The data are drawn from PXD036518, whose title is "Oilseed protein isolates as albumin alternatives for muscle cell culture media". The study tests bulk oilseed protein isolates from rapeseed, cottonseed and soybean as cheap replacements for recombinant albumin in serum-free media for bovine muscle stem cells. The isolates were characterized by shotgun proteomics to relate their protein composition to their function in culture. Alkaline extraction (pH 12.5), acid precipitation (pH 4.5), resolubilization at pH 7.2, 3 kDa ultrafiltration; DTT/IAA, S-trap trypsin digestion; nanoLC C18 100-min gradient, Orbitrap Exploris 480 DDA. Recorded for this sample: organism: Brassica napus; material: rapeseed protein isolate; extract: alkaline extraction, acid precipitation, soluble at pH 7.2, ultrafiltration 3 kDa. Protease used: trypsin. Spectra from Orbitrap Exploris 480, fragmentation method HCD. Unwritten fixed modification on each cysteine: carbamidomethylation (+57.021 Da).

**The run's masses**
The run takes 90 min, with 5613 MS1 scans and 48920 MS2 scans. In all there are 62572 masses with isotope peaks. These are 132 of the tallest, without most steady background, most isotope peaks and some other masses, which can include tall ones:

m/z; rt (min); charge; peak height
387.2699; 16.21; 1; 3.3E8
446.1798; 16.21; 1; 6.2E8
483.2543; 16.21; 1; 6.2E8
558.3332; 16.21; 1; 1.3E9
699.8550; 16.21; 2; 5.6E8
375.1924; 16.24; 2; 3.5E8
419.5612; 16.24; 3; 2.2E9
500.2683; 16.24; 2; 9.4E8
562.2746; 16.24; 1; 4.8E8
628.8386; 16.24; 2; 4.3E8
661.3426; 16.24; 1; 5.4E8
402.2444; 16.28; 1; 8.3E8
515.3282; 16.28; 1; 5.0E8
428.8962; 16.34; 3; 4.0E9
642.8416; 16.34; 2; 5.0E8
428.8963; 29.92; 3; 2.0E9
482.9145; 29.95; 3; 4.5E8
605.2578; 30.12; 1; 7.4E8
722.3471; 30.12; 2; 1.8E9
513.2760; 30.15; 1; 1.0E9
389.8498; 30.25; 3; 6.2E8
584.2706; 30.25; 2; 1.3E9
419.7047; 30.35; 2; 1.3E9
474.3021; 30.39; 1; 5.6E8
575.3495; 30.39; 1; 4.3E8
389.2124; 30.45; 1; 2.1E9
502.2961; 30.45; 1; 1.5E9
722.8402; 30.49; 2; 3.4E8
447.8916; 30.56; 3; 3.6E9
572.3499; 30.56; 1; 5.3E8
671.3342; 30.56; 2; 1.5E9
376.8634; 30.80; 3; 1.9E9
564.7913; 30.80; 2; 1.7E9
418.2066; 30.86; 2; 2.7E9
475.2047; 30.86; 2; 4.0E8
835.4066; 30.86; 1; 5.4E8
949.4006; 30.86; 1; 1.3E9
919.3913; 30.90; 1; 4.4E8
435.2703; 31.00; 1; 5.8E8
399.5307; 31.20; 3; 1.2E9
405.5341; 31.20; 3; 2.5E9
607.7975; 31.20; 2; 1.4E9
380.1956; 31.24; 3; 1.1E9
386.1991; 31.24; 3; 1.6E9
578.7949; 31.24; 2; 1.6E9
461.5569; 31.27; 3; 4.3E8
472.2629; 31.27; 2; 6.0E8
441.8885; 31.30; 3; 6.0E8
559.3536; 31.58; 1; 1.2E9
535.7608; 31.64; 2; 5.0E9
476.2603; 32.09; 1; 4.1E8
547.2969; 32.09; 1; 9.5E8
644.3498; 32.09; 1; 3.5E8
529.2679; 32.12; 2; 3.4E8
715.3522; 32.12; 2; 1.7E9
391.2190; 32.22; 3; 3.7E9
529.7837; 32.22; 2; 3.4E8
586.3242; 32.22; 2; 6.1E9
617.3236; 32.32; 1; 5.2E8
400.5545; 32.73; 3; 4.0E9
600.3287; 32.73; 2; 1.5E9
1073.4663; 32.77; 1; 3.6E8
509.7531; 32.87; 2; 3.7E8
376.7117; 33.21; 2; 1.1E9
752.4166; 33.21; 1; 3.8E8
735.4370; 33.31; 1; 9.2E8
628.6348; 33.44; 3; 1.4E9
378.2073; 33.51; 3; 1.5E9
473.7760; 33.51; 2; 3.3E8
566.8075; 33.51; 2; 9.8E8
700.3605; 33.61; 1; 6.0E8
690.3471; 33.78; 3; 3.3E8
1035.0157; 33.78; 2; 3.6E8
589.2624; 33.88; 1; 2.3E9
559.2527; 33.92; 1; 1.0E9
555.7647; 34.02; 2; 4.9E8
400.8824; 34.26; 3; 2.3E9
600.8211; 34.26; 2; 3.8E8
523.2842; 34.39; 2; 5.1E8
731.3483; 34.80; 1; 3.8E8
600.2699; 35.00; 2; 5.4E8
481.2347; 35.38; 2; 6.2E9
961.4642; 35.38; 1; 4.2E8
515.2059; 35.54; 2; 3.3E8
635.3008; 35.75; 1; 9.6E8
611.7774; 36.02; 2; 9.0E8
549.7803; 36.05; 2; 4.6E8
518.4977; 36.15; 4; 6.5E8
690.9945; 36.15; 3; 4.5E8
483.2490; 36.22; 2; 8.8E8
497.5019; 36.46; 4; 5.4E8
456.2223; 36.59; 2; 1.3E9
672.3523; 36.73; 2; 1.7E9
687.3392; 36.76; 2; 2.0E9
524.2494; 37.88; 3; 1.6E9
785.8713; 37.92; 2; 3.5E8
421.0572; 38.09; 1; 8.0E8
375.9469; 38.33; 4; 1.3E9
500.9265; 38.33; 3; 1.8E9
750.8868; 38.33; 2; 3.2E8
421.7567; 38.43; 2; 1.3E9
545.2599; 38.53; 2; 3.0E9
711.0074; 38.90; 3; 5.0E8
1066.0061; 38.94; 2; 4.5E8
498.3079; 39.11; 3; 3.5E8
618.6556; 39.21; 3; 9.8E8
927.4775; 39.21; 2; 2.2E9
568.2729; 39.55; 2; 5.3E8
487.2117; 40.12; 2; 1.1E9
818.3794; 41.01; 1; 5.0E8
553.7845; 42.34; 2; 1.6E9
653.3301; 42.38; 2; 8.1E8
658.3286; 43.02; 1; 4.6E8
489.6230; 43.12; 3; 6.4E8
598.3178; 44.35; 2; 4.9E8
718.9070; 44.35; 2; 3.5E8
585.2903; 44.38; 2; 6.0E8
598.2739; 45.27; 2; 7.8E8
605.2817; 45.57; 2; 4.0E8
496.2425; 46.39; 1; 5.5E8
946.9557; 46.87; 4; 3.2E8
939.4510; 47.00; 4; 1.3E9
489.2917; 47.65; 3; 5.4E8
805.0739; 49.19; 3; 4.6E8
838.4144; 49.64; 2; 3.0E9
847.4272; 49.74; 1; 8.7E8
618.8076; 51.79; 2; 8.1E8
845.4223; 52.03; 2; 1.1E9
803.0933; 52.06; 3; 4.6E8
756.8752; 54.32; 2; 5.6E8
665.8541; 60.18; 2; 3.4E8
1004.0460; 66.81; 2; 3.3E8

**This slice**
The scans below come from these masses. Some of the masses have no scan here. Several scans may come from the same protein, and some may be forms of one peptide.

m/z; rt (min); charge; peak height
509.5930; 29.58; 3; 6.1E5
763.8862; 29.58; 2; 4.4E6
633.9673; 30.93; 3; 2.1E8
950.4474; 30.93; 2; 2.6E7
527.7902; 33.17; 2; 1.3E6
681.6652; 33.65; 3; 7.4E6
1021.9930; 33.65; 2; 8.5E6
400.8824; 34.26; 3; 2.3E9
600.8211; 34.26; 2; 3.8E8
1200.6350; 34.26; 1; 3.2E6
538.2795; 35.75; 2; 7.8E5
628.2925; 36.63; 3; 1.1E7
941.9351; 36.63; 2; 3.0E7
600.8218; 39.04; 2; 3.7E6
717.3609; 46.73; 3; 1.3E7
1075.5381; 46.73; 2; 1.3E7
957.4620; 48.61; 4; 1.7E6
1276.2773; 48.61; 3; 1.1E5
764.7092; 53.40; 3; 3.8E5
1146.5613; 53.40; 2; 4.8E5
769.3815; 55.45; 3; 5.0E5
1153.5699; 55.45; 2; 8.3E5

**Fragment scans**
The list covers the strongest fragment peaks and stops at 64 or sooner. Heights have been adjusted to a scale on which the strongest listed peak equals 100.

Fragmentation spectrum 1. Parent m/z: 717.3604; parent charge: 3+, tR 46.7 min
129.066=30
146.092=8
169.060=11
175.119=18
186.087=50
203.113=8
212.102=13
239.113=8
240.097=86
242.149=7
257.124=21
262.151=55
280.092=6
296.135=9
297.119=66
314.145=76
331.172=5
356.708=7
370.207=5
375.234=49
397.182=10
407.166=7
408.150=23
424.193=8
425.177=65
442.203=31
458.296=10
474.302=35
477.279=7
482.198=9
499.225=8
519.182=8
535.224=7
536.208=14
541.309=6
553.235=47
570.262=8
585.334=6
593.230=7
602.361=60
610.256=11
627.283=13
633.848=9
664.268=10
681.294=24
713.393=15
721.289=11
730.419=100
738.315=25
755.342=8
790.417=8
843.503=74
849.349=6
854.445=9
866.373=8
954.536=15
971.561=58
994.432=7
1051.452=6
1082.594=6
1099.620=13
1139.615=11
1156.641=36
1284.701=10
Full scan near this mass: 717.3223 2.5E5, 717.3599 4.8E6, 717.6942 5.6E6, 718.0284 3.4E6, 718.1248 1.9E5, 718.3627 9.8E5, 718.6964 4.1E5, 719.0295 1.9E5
Ions assigned: 175.119 -> y1, 186.087 -> int QG, 212.102 -> a2, 240.097 -> b2, 242.149 -> int QL, 257.124 -> int QQ, 262.151 -> y2, 280.092 -> b3-NH3, 297.119 -> b3, 314.145 -> int QGQ, 356.708 -> y6-H2O^2, 370.207 -> int QQL, 375.234 -> y3, 397.182 -> a4, 407.166 -> b4-H2O, 408.150 -> b4-NH3, 425.177 -> b4, 442.203 -> int QGQQ, 474.302 -> y4, 477.279 -> y8-H2O^2, 535.224 -> b5-H2O, 536.208 -> b5-NH3, 541.309 -> y9-H2O^2, 553.235 -> b5, 585.334 -> y5-NH3, 602.361 -> y5, 633.848 -> y11-H2O^2, 664.268 -> b6-NH3, 681.294 -> b6, 713.393 -> y6-NH3, 721.289 -> b7-NH3, 730.419 -> y6, 738.315 -> b7, 790.417 -> y14-H2O^2, 843.503 -> y7, 849.349 -> b8-NH3, 854.445 -> y15-H2O^2, 866.373 -> b8, 954.536 -> y8-NH3, 971.561 -> y8, 994.432 -> b9, 1051.452 -> b10, 1082.594 -> y9-NH3, 1099.620 -> y9, 1139.615 -> y10-NH3, 1156.641 -> y10, 1284.701 -> y11
Proposed peptide: (pyro)-QQGQQQGQQGQQLQQVISR (99%)
From: a variant or close relative of Napin (NAP1, P17333)

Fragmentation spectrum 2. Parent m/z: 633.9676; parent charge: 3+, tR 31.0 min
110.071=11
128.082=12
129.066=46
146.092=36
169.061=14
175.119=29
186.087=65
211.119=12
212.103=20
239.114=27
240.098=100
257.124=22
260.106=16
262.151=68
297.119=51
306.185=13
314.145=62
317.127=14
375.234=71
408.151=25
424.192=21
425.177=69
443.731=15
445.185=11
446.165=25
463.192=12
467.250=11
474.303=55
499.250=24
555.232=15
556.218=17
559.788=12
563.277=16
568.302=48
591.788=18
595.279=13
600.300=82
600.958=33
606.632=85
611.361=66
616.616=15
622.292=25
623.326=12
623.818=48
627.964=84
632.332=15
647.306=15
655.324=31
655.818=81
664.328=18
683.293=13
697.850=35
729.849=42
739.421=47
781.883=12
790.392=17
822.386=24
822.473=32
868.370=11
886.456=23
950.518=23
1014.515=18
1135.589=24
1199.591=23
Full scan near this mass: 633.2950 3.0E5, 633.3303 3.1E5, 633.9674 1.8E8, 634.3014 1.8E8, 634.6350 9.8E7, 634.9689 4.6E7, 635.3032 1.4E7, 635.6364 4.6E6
Ions assigned: 110.071 -> imm. H, 175.119 -> y1, 186.087 -> int QG, 239.114 -> b2-H2O, 240.098 -> b2-NH3, 257.124 -> b2, 260.106 -> int QM, 262.151 -> y2, 297.119 -> b3-NH3, 306.185 -> y5^2, 314.145 -> b3, 317.127 -> int GQM, 375.234 -> y3, 424.192 -> b4-H2O, 425.177 -> b4-NH3, 443.731 -> y7^2, 445.185 -> int QGQM, 474.303 -> y4, 499.250 -> y8-NH3^2, 555.232 -> b5-H2O, 556.218 -> b5-NH3, 563.277 -> y9-NH3^2, 568.302 -> y10-CH4SO^2, 591.788 -> y10-NH3^2, 600.300 -> y10^2, 611.361 -> y5, 627.964 -> prec-H2O^3, 632.332 -> y11-CH4SO^2, 655.324 -> y11-H2O^2, 655.818 -> y11-NH3^2, 664.328 -> y11^2, 683.293 -> b6-H2O, 697.850 -> y12-CH4SO^2, 729.849 -> y12^2, 739.421 -> y6, 790.392 -> y14-CH4SO^2, 822.386 -> y14^2, 868.370 -> b8-H2O, 886.456 -> y7, 950.518 -> y8-CH4SO, 1014.515 -> y8, 1135.589 -> y10-CH4SO, 1199.591 -> y10
Proposed peptide: QQGQMQGQQM(ox)QHVISR (99%)
From: a variant or close relative of Napin (NAP1, P17333)

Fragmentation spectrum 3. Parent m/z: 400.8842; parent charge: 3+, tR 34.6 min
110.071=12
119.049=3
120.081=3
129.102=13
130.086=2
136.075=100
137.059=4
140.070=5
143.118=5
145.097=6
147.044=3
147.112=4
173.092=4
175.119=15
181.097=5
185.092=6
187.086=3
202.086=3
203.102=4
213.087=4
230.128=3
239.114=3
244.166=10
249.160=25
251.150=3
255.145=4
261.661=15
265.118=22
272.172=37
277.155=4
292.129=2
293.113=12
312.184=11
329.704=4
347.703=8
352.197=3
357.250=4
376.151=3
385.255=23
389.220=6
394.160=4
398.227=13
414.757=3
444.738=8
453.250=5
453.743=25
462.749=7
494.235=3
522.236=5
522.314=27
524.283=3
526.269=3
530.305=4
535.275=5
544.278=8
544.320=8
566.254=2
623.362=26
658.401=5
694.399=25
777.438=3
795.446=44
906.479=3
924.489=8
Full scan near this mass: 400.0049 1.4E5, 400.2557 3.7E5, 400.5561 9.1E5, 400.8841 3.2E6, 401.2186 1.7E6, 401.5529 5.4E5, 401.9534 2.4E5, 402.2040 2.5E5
Ions assigned: 110.071 -> imm. H, 136.075 -> imm. Y, 145.097 -> int TA-CO, 173.092 -> int TA, 175.119 -> y1, 239.114 -> int TH, 249.160 -> a2, 251.150 -> int HL, 255.145 -> y2-NH3, 261.661 -> y4^2, 265.118 -> int YE-CO, 272.172 -> y2, 277.155 -> b2, 293.113 -> int YE, 312.184 -> y5^2, 347.703 -> y6^2, 352.197 -> int THL, 376.151 -> int YET-H2O, 385.255 -> y3, 389.220 -> y7-H2O^2, 394.160 -> int YET, 398.227 -> y7^2, 453.743 -> y8-H2O^2, 462.749 -> y8^2, 522.314 -> y4, 535.275 -> y9-H2O^2, 544.278 -> y9^2, 623.362 -> y5, 694.399 -> y6, 777.438 -> y7-H2O, 795.446 -> y7, 906.479 -> y8-H2O, 924.489 -> y8
Proposed peptide: IYETATHLPR (99%)
From: a variant or close relative of Napin (NAP1, P17333)

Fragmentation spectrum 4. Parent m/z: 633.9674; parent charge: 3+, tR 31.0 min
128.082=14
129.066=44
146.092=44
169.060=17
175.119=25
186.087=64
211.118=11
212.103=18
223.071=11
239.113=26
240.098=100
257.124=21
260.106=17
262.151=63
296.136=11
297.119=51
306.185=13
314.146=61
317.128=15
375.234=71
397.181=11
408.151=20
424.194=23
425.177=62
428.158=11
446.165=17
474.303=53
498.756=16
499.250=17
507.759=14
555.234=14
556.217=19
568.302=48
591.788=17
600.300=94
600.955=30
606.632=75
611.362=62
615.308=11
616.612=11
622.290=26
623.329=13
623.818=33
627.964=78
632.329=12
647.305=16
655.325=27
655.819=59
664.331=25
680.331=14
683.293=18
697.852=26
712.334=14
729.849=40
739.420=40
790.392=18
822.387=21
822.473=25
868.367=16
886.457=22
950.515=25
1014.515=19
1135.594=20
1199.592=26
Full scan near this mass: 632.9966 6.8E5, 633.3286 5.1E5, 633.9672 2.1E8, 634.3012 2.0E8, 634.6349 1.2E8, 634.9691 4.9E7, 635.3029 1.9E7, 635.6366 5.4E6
Same precursor as scan 2 and at about the same time. The peaks in common include that scan's y6, y7, y8, y10, y10^2, y11^2, y12^2 and y14^2.
Ions assigned: 175.119 -> y1, 186.087 -> int QG, 239.113 -> b2-H2O, 240.098 -> b2-NH3, 257.124 -> b2, 260.106 -> int QM, 262.151 -> y2, 296.136 -> b3-H2O, 297.119 -> b3-NH3, 306.185 -> y5^2, 314.146 -> b3, 317.128 -> int GQM, 375.234 -> y3, 424.194 -> b4-H2O, 425.177 -> b4-NH3, 474.303 -> y4, 498.756 -> y8-H2O^2, 499.250 -> y8-NH3^2, 507.759 -> y8^2, 555.234 -> b5-H2O, 556.217 -> b5-NH3, 568.302 -> y10-CH4SO^2, 591.788 -> y10-NH3^2, 600.300 -> y10^2, 611.362 -> y5, 627.964 -> prec-H2O^3, 632.329 -> y11-CH4SO^2, 655.325 -> y11-H2O^2, 655.819 -> y11-NH3^2, 664.331 -> y11^2, 683.293 -> b6-H2O, 697.852 -> y12-CH4SO^2, 729.849 -> y12^2, 739.420 -> y6, 790.392 -> y14-CH4SO^2, 822.387 -> y14^2, 868.367 -> b8-H2O, 886.457 -> y7, 950.515 -> y8-CH4SO, 1014.515 -> y8, 1135.594 -> y10-CH4SO, 1199.592 -> y10
Proposed peptide: QQGQMQGQQM(ox)QHVISR (99%)
From: a variant or close relative of Napin (NAP1, P17333)

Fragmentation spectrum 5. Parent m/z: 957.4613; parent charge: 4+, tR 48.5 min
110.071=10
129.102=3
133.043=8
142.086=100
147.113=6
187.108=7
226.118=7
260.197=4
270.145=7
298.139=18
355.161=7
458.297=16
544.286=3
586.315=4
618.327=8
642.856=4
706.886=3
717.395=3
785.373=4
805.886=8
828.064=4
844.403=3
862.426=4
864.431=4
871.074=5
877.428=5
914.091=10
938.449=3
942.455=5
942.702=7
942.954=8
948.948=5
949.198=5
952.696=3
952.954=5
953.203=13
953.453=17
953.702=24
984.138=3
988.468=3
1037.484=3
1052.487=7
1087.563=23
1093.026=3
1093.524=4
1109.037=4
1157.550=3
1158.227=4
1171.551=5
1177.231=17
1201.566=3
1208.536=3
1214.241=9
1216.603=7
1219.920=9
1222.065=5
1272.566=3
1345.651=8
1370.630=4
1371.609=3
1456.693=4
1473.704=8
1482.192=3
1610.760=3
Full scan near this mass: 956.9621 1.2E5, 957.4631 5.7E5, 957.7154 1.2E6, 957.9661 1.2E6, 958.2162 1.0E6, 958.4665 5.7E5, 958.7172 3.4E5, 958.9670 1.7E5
Ions assigned: 110.071 -> imm. H, 129.102 -> y1-H2O, 133.043 -> imm. C(cam), 147.113 -> y1, 226.118 -> int PQ, 260.197 -> y2, 355.161 -> b3, 458.297 -> y4, 544.286 -> y9^2, 586.315 -> b10^2, 618.327 -> y5, 642.856 -> b11^2, 706.886 -> b12^2, 717.395 -> y6, 785.373 -> b19^3, 805.886 -> y13^2, 828.064 -> b20^3, 862.426 -> y14^2, 864.431 -> b7, 871.074 -> b21^3, 877.428 -> y7, 914.091 -> b22^3, 952.954 -> prec-H2O^4, 953.203 -> prec-NH3^4, 953.453 -> prec-NH3^4 isotope, 953.702 -> prec-NH3^4 2nd isotope, 984.138 -> b24^3, 988.468 -> y24^3, 1037.484 -> b25^3, 1052.487 -> b17^2, 1087.563 -> y9, 1109.037 -> b18^2, 1158.227 -> y28^3, 1216.603 -> y10, 1345.651 -> y11, 1370.630 -> b22^2, 1456.693 -> y12-NH3, 1473.704 -> y12, 1482.192 -> y24^2, 1610.760 -> y13
Proposed peptide: (ac)-PQSPQQRPPLLQQCCNELHQEEPLCVCPTLK (99%)
From: a variant or close relative of Napin (NAP1, P17333)

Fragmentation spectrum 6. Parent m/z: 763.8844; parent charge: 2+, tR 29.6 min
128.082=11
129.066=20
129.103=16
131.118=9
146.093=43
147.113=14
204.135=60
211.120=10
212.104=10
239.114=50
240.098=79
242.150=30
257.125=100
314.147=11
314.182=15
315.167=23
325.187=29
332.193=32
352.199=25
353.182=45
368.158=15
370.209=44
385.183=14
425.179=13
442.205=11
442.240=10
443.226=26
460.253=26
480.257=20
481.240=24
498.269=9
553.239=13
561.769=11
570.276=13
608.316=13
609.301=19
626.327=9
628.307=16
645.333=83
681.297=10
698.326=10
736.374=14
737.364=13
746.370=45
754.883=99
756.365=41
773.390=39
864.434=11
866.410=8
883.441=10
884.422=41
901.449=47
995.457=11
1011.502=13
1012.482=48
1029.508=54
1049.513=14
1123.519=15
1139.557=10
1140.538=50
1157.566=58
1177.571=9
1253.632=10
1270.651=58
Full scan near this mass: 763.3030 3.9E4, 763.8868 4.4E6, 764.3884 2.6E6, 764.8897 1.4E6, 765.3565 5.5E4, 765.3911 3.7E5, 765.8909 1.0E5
Ions assigned: 129.103 -> y1-H2O, 147.113 -> y1, 204.135 -> y2, 239.114 -> b2-H2O, 240.098 -> b2-NH3, 242.150 -> int QI, 257.125 -> b2, 314.147 -> int QQG, 314.182 -> y3-H2O, 315.167 -> y3-NH3, 332.193 -> y3, 352.199 -> b3-H2O, 353.182 -> b3-NH3, 370.209 -> b3, 385.183 -> int QQQ, 442.205 -> int QQQG, 442.240 -> y4-H2O, 443.226 -> y4-NH3, 460.253 -> y4, 480.257 -> b4-H2O, 481.240 -> b4-NH3, 498.269 -> b4, 608.316 -> b5-H2O, 609.301 -> b5-NH3, 626.327 -> b5, 628.307 -> y6-NH3, 645.333 -> y6, 736.374 -> b6-H2O, 737.364 -> b6-NH3, 754.883 -> prec-H2O^2, 756.365 -> y7-NH3, 773.390 -> y7, 864.434 -> b7-H2O, 884.422 -> y8-NH3, 901.449 -> y8, 1012.482 -> y9-NH3, 1029.508 -> y9, 1049.513 -> b9-H2O, 1140.538 -> y10-NH3, 1157.566 -> y10, 1177.571 -> b10-H2O, 1253.632 -> y11-NH3, 1270.651 -> y11
Proposed peptide: QQIQQQQGQQQGK (99%)
From: a variant or close relative of Napin (NAP1, P17333)

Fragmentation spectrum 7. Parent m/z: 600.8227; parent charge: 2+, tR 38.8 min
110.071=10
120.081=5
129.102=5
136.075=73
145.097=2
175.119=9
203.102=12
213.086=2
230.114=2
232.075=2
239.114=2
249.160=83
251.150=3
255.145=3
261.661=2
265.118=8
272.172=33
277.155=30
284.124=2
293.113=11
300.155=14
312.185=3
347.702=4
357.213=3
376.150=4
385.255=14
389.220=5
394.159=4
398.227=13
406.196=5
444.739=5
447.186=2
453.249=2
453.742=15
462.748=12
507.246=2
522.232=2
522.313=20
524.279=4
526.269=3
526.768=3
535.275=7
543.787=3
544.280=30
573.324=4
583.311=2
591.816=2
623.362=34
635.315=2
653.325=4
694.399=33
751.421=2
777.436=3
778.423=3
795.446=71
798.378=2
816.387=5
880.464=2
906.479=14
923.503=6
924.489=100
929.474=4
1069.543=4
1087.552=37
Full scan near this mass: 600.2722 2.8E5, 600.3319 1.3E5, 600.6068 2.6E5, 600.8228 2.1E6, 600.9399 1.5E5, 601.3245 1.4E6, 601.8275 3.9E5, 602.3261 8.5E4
The same neutral mass as scan 3, in a different charge state, but 4 min later. The peaks in common include that scan's y5^2, y6, y6^2, y7, y7^2, y8, y8^2 and y9^2.
Ions assigned: 110.071 -> imm. H, 136.075 -> imm. Y, 175.119 -> y1, 239.114 -> int TH, 249.160 -> a2, 251.150 -> int HL, 255.145 -> y2-NH3, 265.118 -> int YE-CO, 272.172 -> y2, 277.155 -> b2, 293.113 -> int YE, 312.185 -> y5^2, 347.702 -> y6^2, 376.150 -> int YET-H2O, 385.255 -> y3, 389.220 -> y7-H2O^2, 394.159 -> int YET, 398.227 -> y7^2, 406.196 -> b3, 453.742 -> y8-H2O^2, 462.748 -> y8^2, 507.246 -> b4, 522.313 -> y4, 535.275 -> y9-H2O^2, 544.280 -> y9^2, 591.816 -> prec-H2O^2, 623.362 -> y5, 694.399 -> y6, 777.436 -> y7-H2O, 778.423 -> y7-NH3, 795.446 -> y7, 798.378 -> b7-H2O, 816.387 -> b7, 906.479 -> y8-H2O, 924.489 -> y8, 929.474 -> b8, 1069.543 -> y9-H2O, 1087.552 -> y9
Proposed peptide: IYETATHLPR (99%)
From: a variant or close relative of Napin (NAP1, P17333)

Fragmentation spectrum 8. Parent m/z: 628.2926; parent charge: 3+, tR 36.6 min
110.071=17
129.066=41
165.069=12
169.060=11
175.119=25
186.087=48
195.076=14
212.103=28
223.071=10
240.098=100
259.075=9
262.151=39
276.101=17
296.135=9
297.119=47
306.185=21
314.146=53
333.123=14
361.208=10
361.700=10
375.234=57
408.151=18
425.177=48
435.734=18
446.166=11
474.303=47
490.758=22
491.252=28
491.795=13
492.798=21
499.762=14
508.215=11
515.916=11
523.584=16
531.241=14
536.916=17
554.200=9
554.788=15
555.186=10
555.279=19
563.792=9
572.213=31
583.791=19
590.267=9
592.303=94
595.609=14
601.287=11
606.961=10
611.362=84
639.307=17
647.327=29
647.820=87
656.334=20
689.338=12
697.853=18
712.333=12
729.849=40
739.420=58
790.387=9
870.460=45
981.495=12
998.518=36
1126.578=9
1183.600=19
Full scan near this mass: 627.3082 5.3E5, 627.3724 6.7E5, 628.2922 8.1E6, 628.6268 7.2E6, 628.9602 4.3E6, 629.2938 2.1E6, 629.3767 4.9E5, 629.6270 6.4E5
Against scan 4, this peptide measures about 17.02 Da lighter. Shared peaks include scan 4's y1, y2, y3, y4, y5, y5^2, y6 and y12^2. Moved by the same mass: scan 4's b2 to 240.098, b3 to 297.119.
Ions assigned: 110.071 -> imm. H, 175.119 -> y1, 186.087 -> int QG, 212.103 -> a2, 223.071 -> b2-NH3, 240.098 -> b2, 262.151 -> y2, 276.101 -> int QM(ox), 297.119 -> b3, 306.185 -> y5^2, 314.146 -> int QGQ, 333.123 -> int GQM(ox), 361.208 -> y6-H2O^2, 361.700 -> y6-NH3^2, 375.234 -> y3, 408.151 -> b4-NH3, 425.177 -> b4, 435.734 -> y7^2, 474.303 -> y4, 490.758 -> y8-H2O^2, 491.252 -> y8-NH3^2, 499.762 -> y8^2, 508.215 -> b5-CH4SO, 554.200 -> b5-H2O, 554.788 -> y9-H2O^2, 555.186 -> b5-NH3, 555.279 -> y9-NH3^2, 563.792 -> y9^2, 572.213 -> b5, 583.791 -> y10-NH3^2, 592.303 -> y10^2, 606.961 -> prec-CH4SO^3, 611.362 -> y5, 647.327 -> y11-H2O^2, 647.820 -> y11-NH3^2, 656.334 -> y11^2, 697.853 -> y12-CH4SO^2, 729.849 -> y12^2, 739.420 -> y6, 870.460 -> y7, 981.495 -> y8-NH3, 998.518 -> y8, 1126.578 -> y9, 1183.600 -> y10
Proposed peptide: (pyro)-QQGQM(ox)QGQQMQHVISR (99%)
From: a variant or close relative of Napin (NAP1, P17333)

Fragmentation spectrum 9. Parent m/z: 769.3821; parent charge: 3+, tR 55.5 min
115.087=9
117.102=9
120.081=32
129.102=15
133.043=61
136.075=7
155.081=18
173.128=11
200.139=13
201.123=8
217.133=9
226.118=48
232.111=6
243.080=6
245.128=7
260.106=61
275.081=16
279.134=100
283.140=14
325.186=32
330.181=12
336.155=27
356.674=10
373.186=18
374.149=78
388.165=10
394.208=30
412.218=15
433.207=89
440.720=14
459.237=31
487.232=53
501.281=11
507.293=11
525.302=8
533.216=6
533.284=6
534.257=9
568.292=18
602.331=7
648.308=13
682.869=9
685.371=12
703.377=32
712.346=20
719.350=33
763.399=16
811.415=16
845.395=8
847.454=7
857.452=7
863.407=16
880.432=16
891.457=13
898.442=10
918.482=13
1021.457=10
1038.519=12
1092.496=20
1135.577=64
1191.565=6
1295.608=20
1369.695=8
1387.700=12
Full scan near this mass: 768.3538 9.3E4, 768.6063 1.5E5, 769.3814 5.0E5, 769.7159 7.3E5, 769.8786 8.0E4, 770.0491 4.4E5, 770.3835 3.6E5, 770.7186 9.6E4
Ions assigned: 120.081 -> imm. F, 133.043 -> imm. C(cam), 136.075 -> imm. Y, 155.081 -> int PG, 173.128 -> int SI-CO, 201.123 -> int SI, 217.133 -> int PF-CO, 226.118 -> int PQ, 232.111 -> a2, 245.128 -> int PF, 260.106 -> b2, 275.081 -> int CN, 279.134 -> y2, 325.186 -> int NIP, 336.155 -> y3, 373.186 -> int PFQ, 374.149 -> b3, 388.165 -> int CNI, 412.218 -> int PQVS, 433.207 -> y4, 459.237 -> a4, 487.232 -> b4, 501.281 -> int PFQK, 525.302 -> int PQVSI, 533.216 -> int CPFQ, 534.257 -> y5, 568.292 -> y10^2, 602.331 -> int PFQKT, 648.308 -> y11^2, 703.377 -> int PFQKTT, 712.346 -> b6, 763.399 -> y7, 811.415 -> b7, 880.432 -> b8-H2O, 891.457 -> y8, 898.442 -> b8, 1038.519 -> y9, 1135.577 -> y10, 1295.608 -> y11
Proposed peptide: VCNIPQVSICPFQKTTPGPY (99%)
From: a variant or close relative of Napin (NAP1, P17333)

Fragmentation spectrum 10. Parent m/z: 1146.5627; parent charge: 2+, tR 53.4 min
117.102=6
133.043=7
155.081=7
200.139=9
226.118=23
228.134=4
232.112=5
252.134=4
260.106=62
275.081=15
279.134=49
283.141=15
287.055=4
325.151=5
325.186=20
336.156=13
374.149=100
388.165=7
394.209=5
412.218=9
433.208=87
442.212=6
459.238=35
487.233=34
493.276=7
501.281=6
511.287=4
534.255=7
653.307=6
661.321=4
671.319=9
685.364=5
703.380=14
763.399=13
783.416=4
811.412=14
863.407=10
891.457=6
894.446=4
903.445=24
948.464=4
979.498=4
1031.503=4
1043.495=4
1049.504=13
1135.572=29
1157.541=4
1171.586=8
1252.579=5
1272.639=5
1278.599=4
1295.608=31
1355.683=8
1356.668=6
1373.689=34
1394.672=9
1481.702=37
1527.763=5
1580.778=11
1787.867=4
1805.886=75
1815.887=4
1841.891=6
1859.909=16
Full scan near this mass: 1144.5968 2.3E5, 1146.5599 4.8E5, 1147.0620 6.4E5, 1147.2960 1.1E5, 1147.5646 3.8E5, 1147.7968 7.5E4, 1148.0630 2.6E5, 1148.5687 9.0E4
Ions assigned: 133.043 -> imm. C(cam), 155.081 -> int PG, 200.139 -> int NI-CO, 226.118 -> int PQ, 228.134 -> int NI, 232.112 -> a2, 252.134 -> int PGP, 260.106 -> b2, 275.081 -> int CN, 279.134 -> y2, 325.186 -> int NIP, 336.156 -> y3, 374.149 -> b3, 388.165 -> int CNI, 412.218 -> int PQVS, 433.208 -> y4, 459.238 -> a4, 487.233 -> b4, 501.281 -> int PFQK, 511.287 -> int PQVSV, 534.255 -> y5, 671.319 -> int PQVSVC, 703.380 -> int PFQKTT, 763.399 -> y7, 783.416 -> a7, 811.412 -> b7, 891.457 -> y8, 894.446 -> y16-H2O^2, 903.445 -> y16^2, 979.498 -> b9-H2O, 1135.572 -> y10, 1157.541 -> b10, 1295.608 -> y11, 1394.672 -> y12, 1481.702 -> y13, 1580.778 -> y14, 1787.867 -> y16-H2O, 1805.886 -> y16, 1841.891 -> b16-H2O, 1859.909 -> b16
Proposed peptide: VCNIPQVSVCPFQKTTPGPY (99%)
From: a variant or close relative of Napin (NAP1, P17333)

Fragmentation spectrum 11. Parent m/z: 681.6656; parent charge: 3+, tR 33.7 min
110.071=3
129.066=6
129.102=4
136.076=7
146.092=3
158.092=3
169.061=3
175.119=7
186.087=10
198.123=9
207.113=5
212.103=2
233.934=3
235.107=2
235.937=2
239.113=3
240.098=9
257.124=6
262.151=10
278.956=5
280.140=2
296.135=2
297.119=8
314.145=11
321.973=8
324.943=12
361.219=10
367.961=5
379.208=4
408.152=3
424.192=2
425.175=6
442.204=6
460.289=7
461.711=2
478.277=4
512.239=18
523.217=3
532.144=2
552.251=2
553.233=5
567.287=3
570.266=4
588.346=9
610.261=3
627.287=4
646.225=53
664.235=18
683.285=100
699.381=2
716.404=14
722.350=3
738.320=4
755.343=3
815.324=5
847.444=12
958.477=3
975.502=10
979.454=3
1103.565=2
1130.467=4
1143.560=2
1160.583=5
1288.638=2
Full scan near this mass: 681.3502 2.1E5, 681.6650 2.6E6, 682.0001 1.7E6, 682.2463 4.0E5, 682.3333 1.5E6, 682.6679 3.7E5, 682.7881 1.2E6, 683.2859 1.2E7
Ions assigned: 158.092 -> y1-NH3, 175.119 -> y1, 239.113 -> b2-H2O, 240.098 -> b2-NH3, 257.124 -> b2, 262.151 -> y2, 296.135 -> b3-H2O, 297.119 -> b3-NH3, 314.145 -> b3, 361.219 -> y3, 424.192 -> b4-H2O, 425.175 -> b4-NH3, 442.204 -> b4, 460.289 -> y4, 552.251 -> b5-H2O, 553.233 -> b5-NH3, 570.266 -> b5, 588.346 -> y5, 610.261 -> b6-NH3, 627.287 -> b6, 699.381 -> y6-NH3, 716.404 -> y6, 738.320 -> b7-NH3, 755.343 -> b7, 847.444 -> y7, 958.477 -> y8-NH3, 975.502 -> y8, 1103.565 -> y9, 1143.560 -> y10-NH3, 1160.583 -> y10, 1288.638 -> y11
Proposed peptide: QQGQQGQQGQQMQQVVSR (99%)
From: a variant or close relative of Napin (NAP1, P17333)

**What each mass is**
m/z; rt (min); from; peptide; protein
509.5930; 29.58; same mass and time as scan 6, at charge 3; QQIQQQQGQQQGK; a variant or close relative of NAP1
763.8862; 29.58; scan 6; QQIQQQQGQQQGK; a variant or close relative of NAP1
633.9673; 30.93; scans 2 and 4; QQGQMQGQQM(ox)QHVISR; a variant or close relative of NAP1
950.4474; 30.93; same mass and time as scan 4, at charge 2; QQGQMQGQQM(ox)QHVISR; a variant or close relative of NAP1
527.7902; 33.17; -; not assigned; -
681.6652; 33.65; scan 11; QQGQQGQQGQQMQQVVSR; a variant or close relative of NAP1
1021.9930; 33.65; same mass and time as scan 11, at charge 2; QQGQQGQQGQQMQQVVSR; a variant or close relative of NAP1
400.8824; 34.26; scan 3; IYETATHLPR; a variant or close relative of NAP1
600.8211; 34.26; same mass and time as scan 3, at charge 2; IYETATHLPR; a variant or close relative of NAP1
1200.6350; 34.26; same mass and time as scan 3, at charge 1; IYETATHLPR; a variant or close relative of NAP1
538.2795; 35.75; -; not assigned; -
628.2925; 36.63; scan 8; (pyro)-QQGQM(ox)QGQQMQHVISR; a variant or close relative of NAP1
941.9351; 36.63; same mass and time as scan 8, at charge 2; (pyro)-QQGQM(ox)QGQQMQHVISR; a variant or close relative of NAP1
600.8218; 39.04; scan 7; IYETATHLPR; a variant or close relative of NAP1
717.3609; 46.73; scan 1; (pyro)-QQGQQQGQQGQQLQQVISR; a variant or close relative of NAP1
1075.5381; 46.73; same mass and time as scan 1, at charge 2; (pyro)-QQGQQQGQQGQQLQQVISR; a variant or close relative of NAP1
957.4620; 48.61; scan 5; (ac)-PQSPQQRPPLLQQCCNELHQEEPLCVCPTLK; a variant or close relative of NAP1
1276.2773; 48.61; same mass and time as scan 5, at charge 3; (ac)-PQSPQQRPPLLQQCCNELHQEEPLCVCPTLK; a variant or close relative of NAP1
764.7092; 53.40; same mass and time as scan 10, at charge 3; VCNIPQVSVCPFQKTTPGPY; a variant or close relative of NAP1
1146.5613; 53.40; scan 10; VCNIPQVSVCPFQKTTPGPY; a variant or close relative of NAP1
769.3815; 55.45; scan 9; VCNIPQVSICPFQKTTPGPY; a variant or close relative of NAP1
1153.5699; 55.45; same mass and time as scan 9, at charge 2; VCNIPQVSICPFQKTTPGPY; a variant or close relative of NAP1

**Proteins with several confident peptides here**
- Scans 1, 2, 3, 4, 5, 6, 7, 8, 9, 10 and 11: 8 peptides of Napin (NAP1, P17333) or of its close relatives.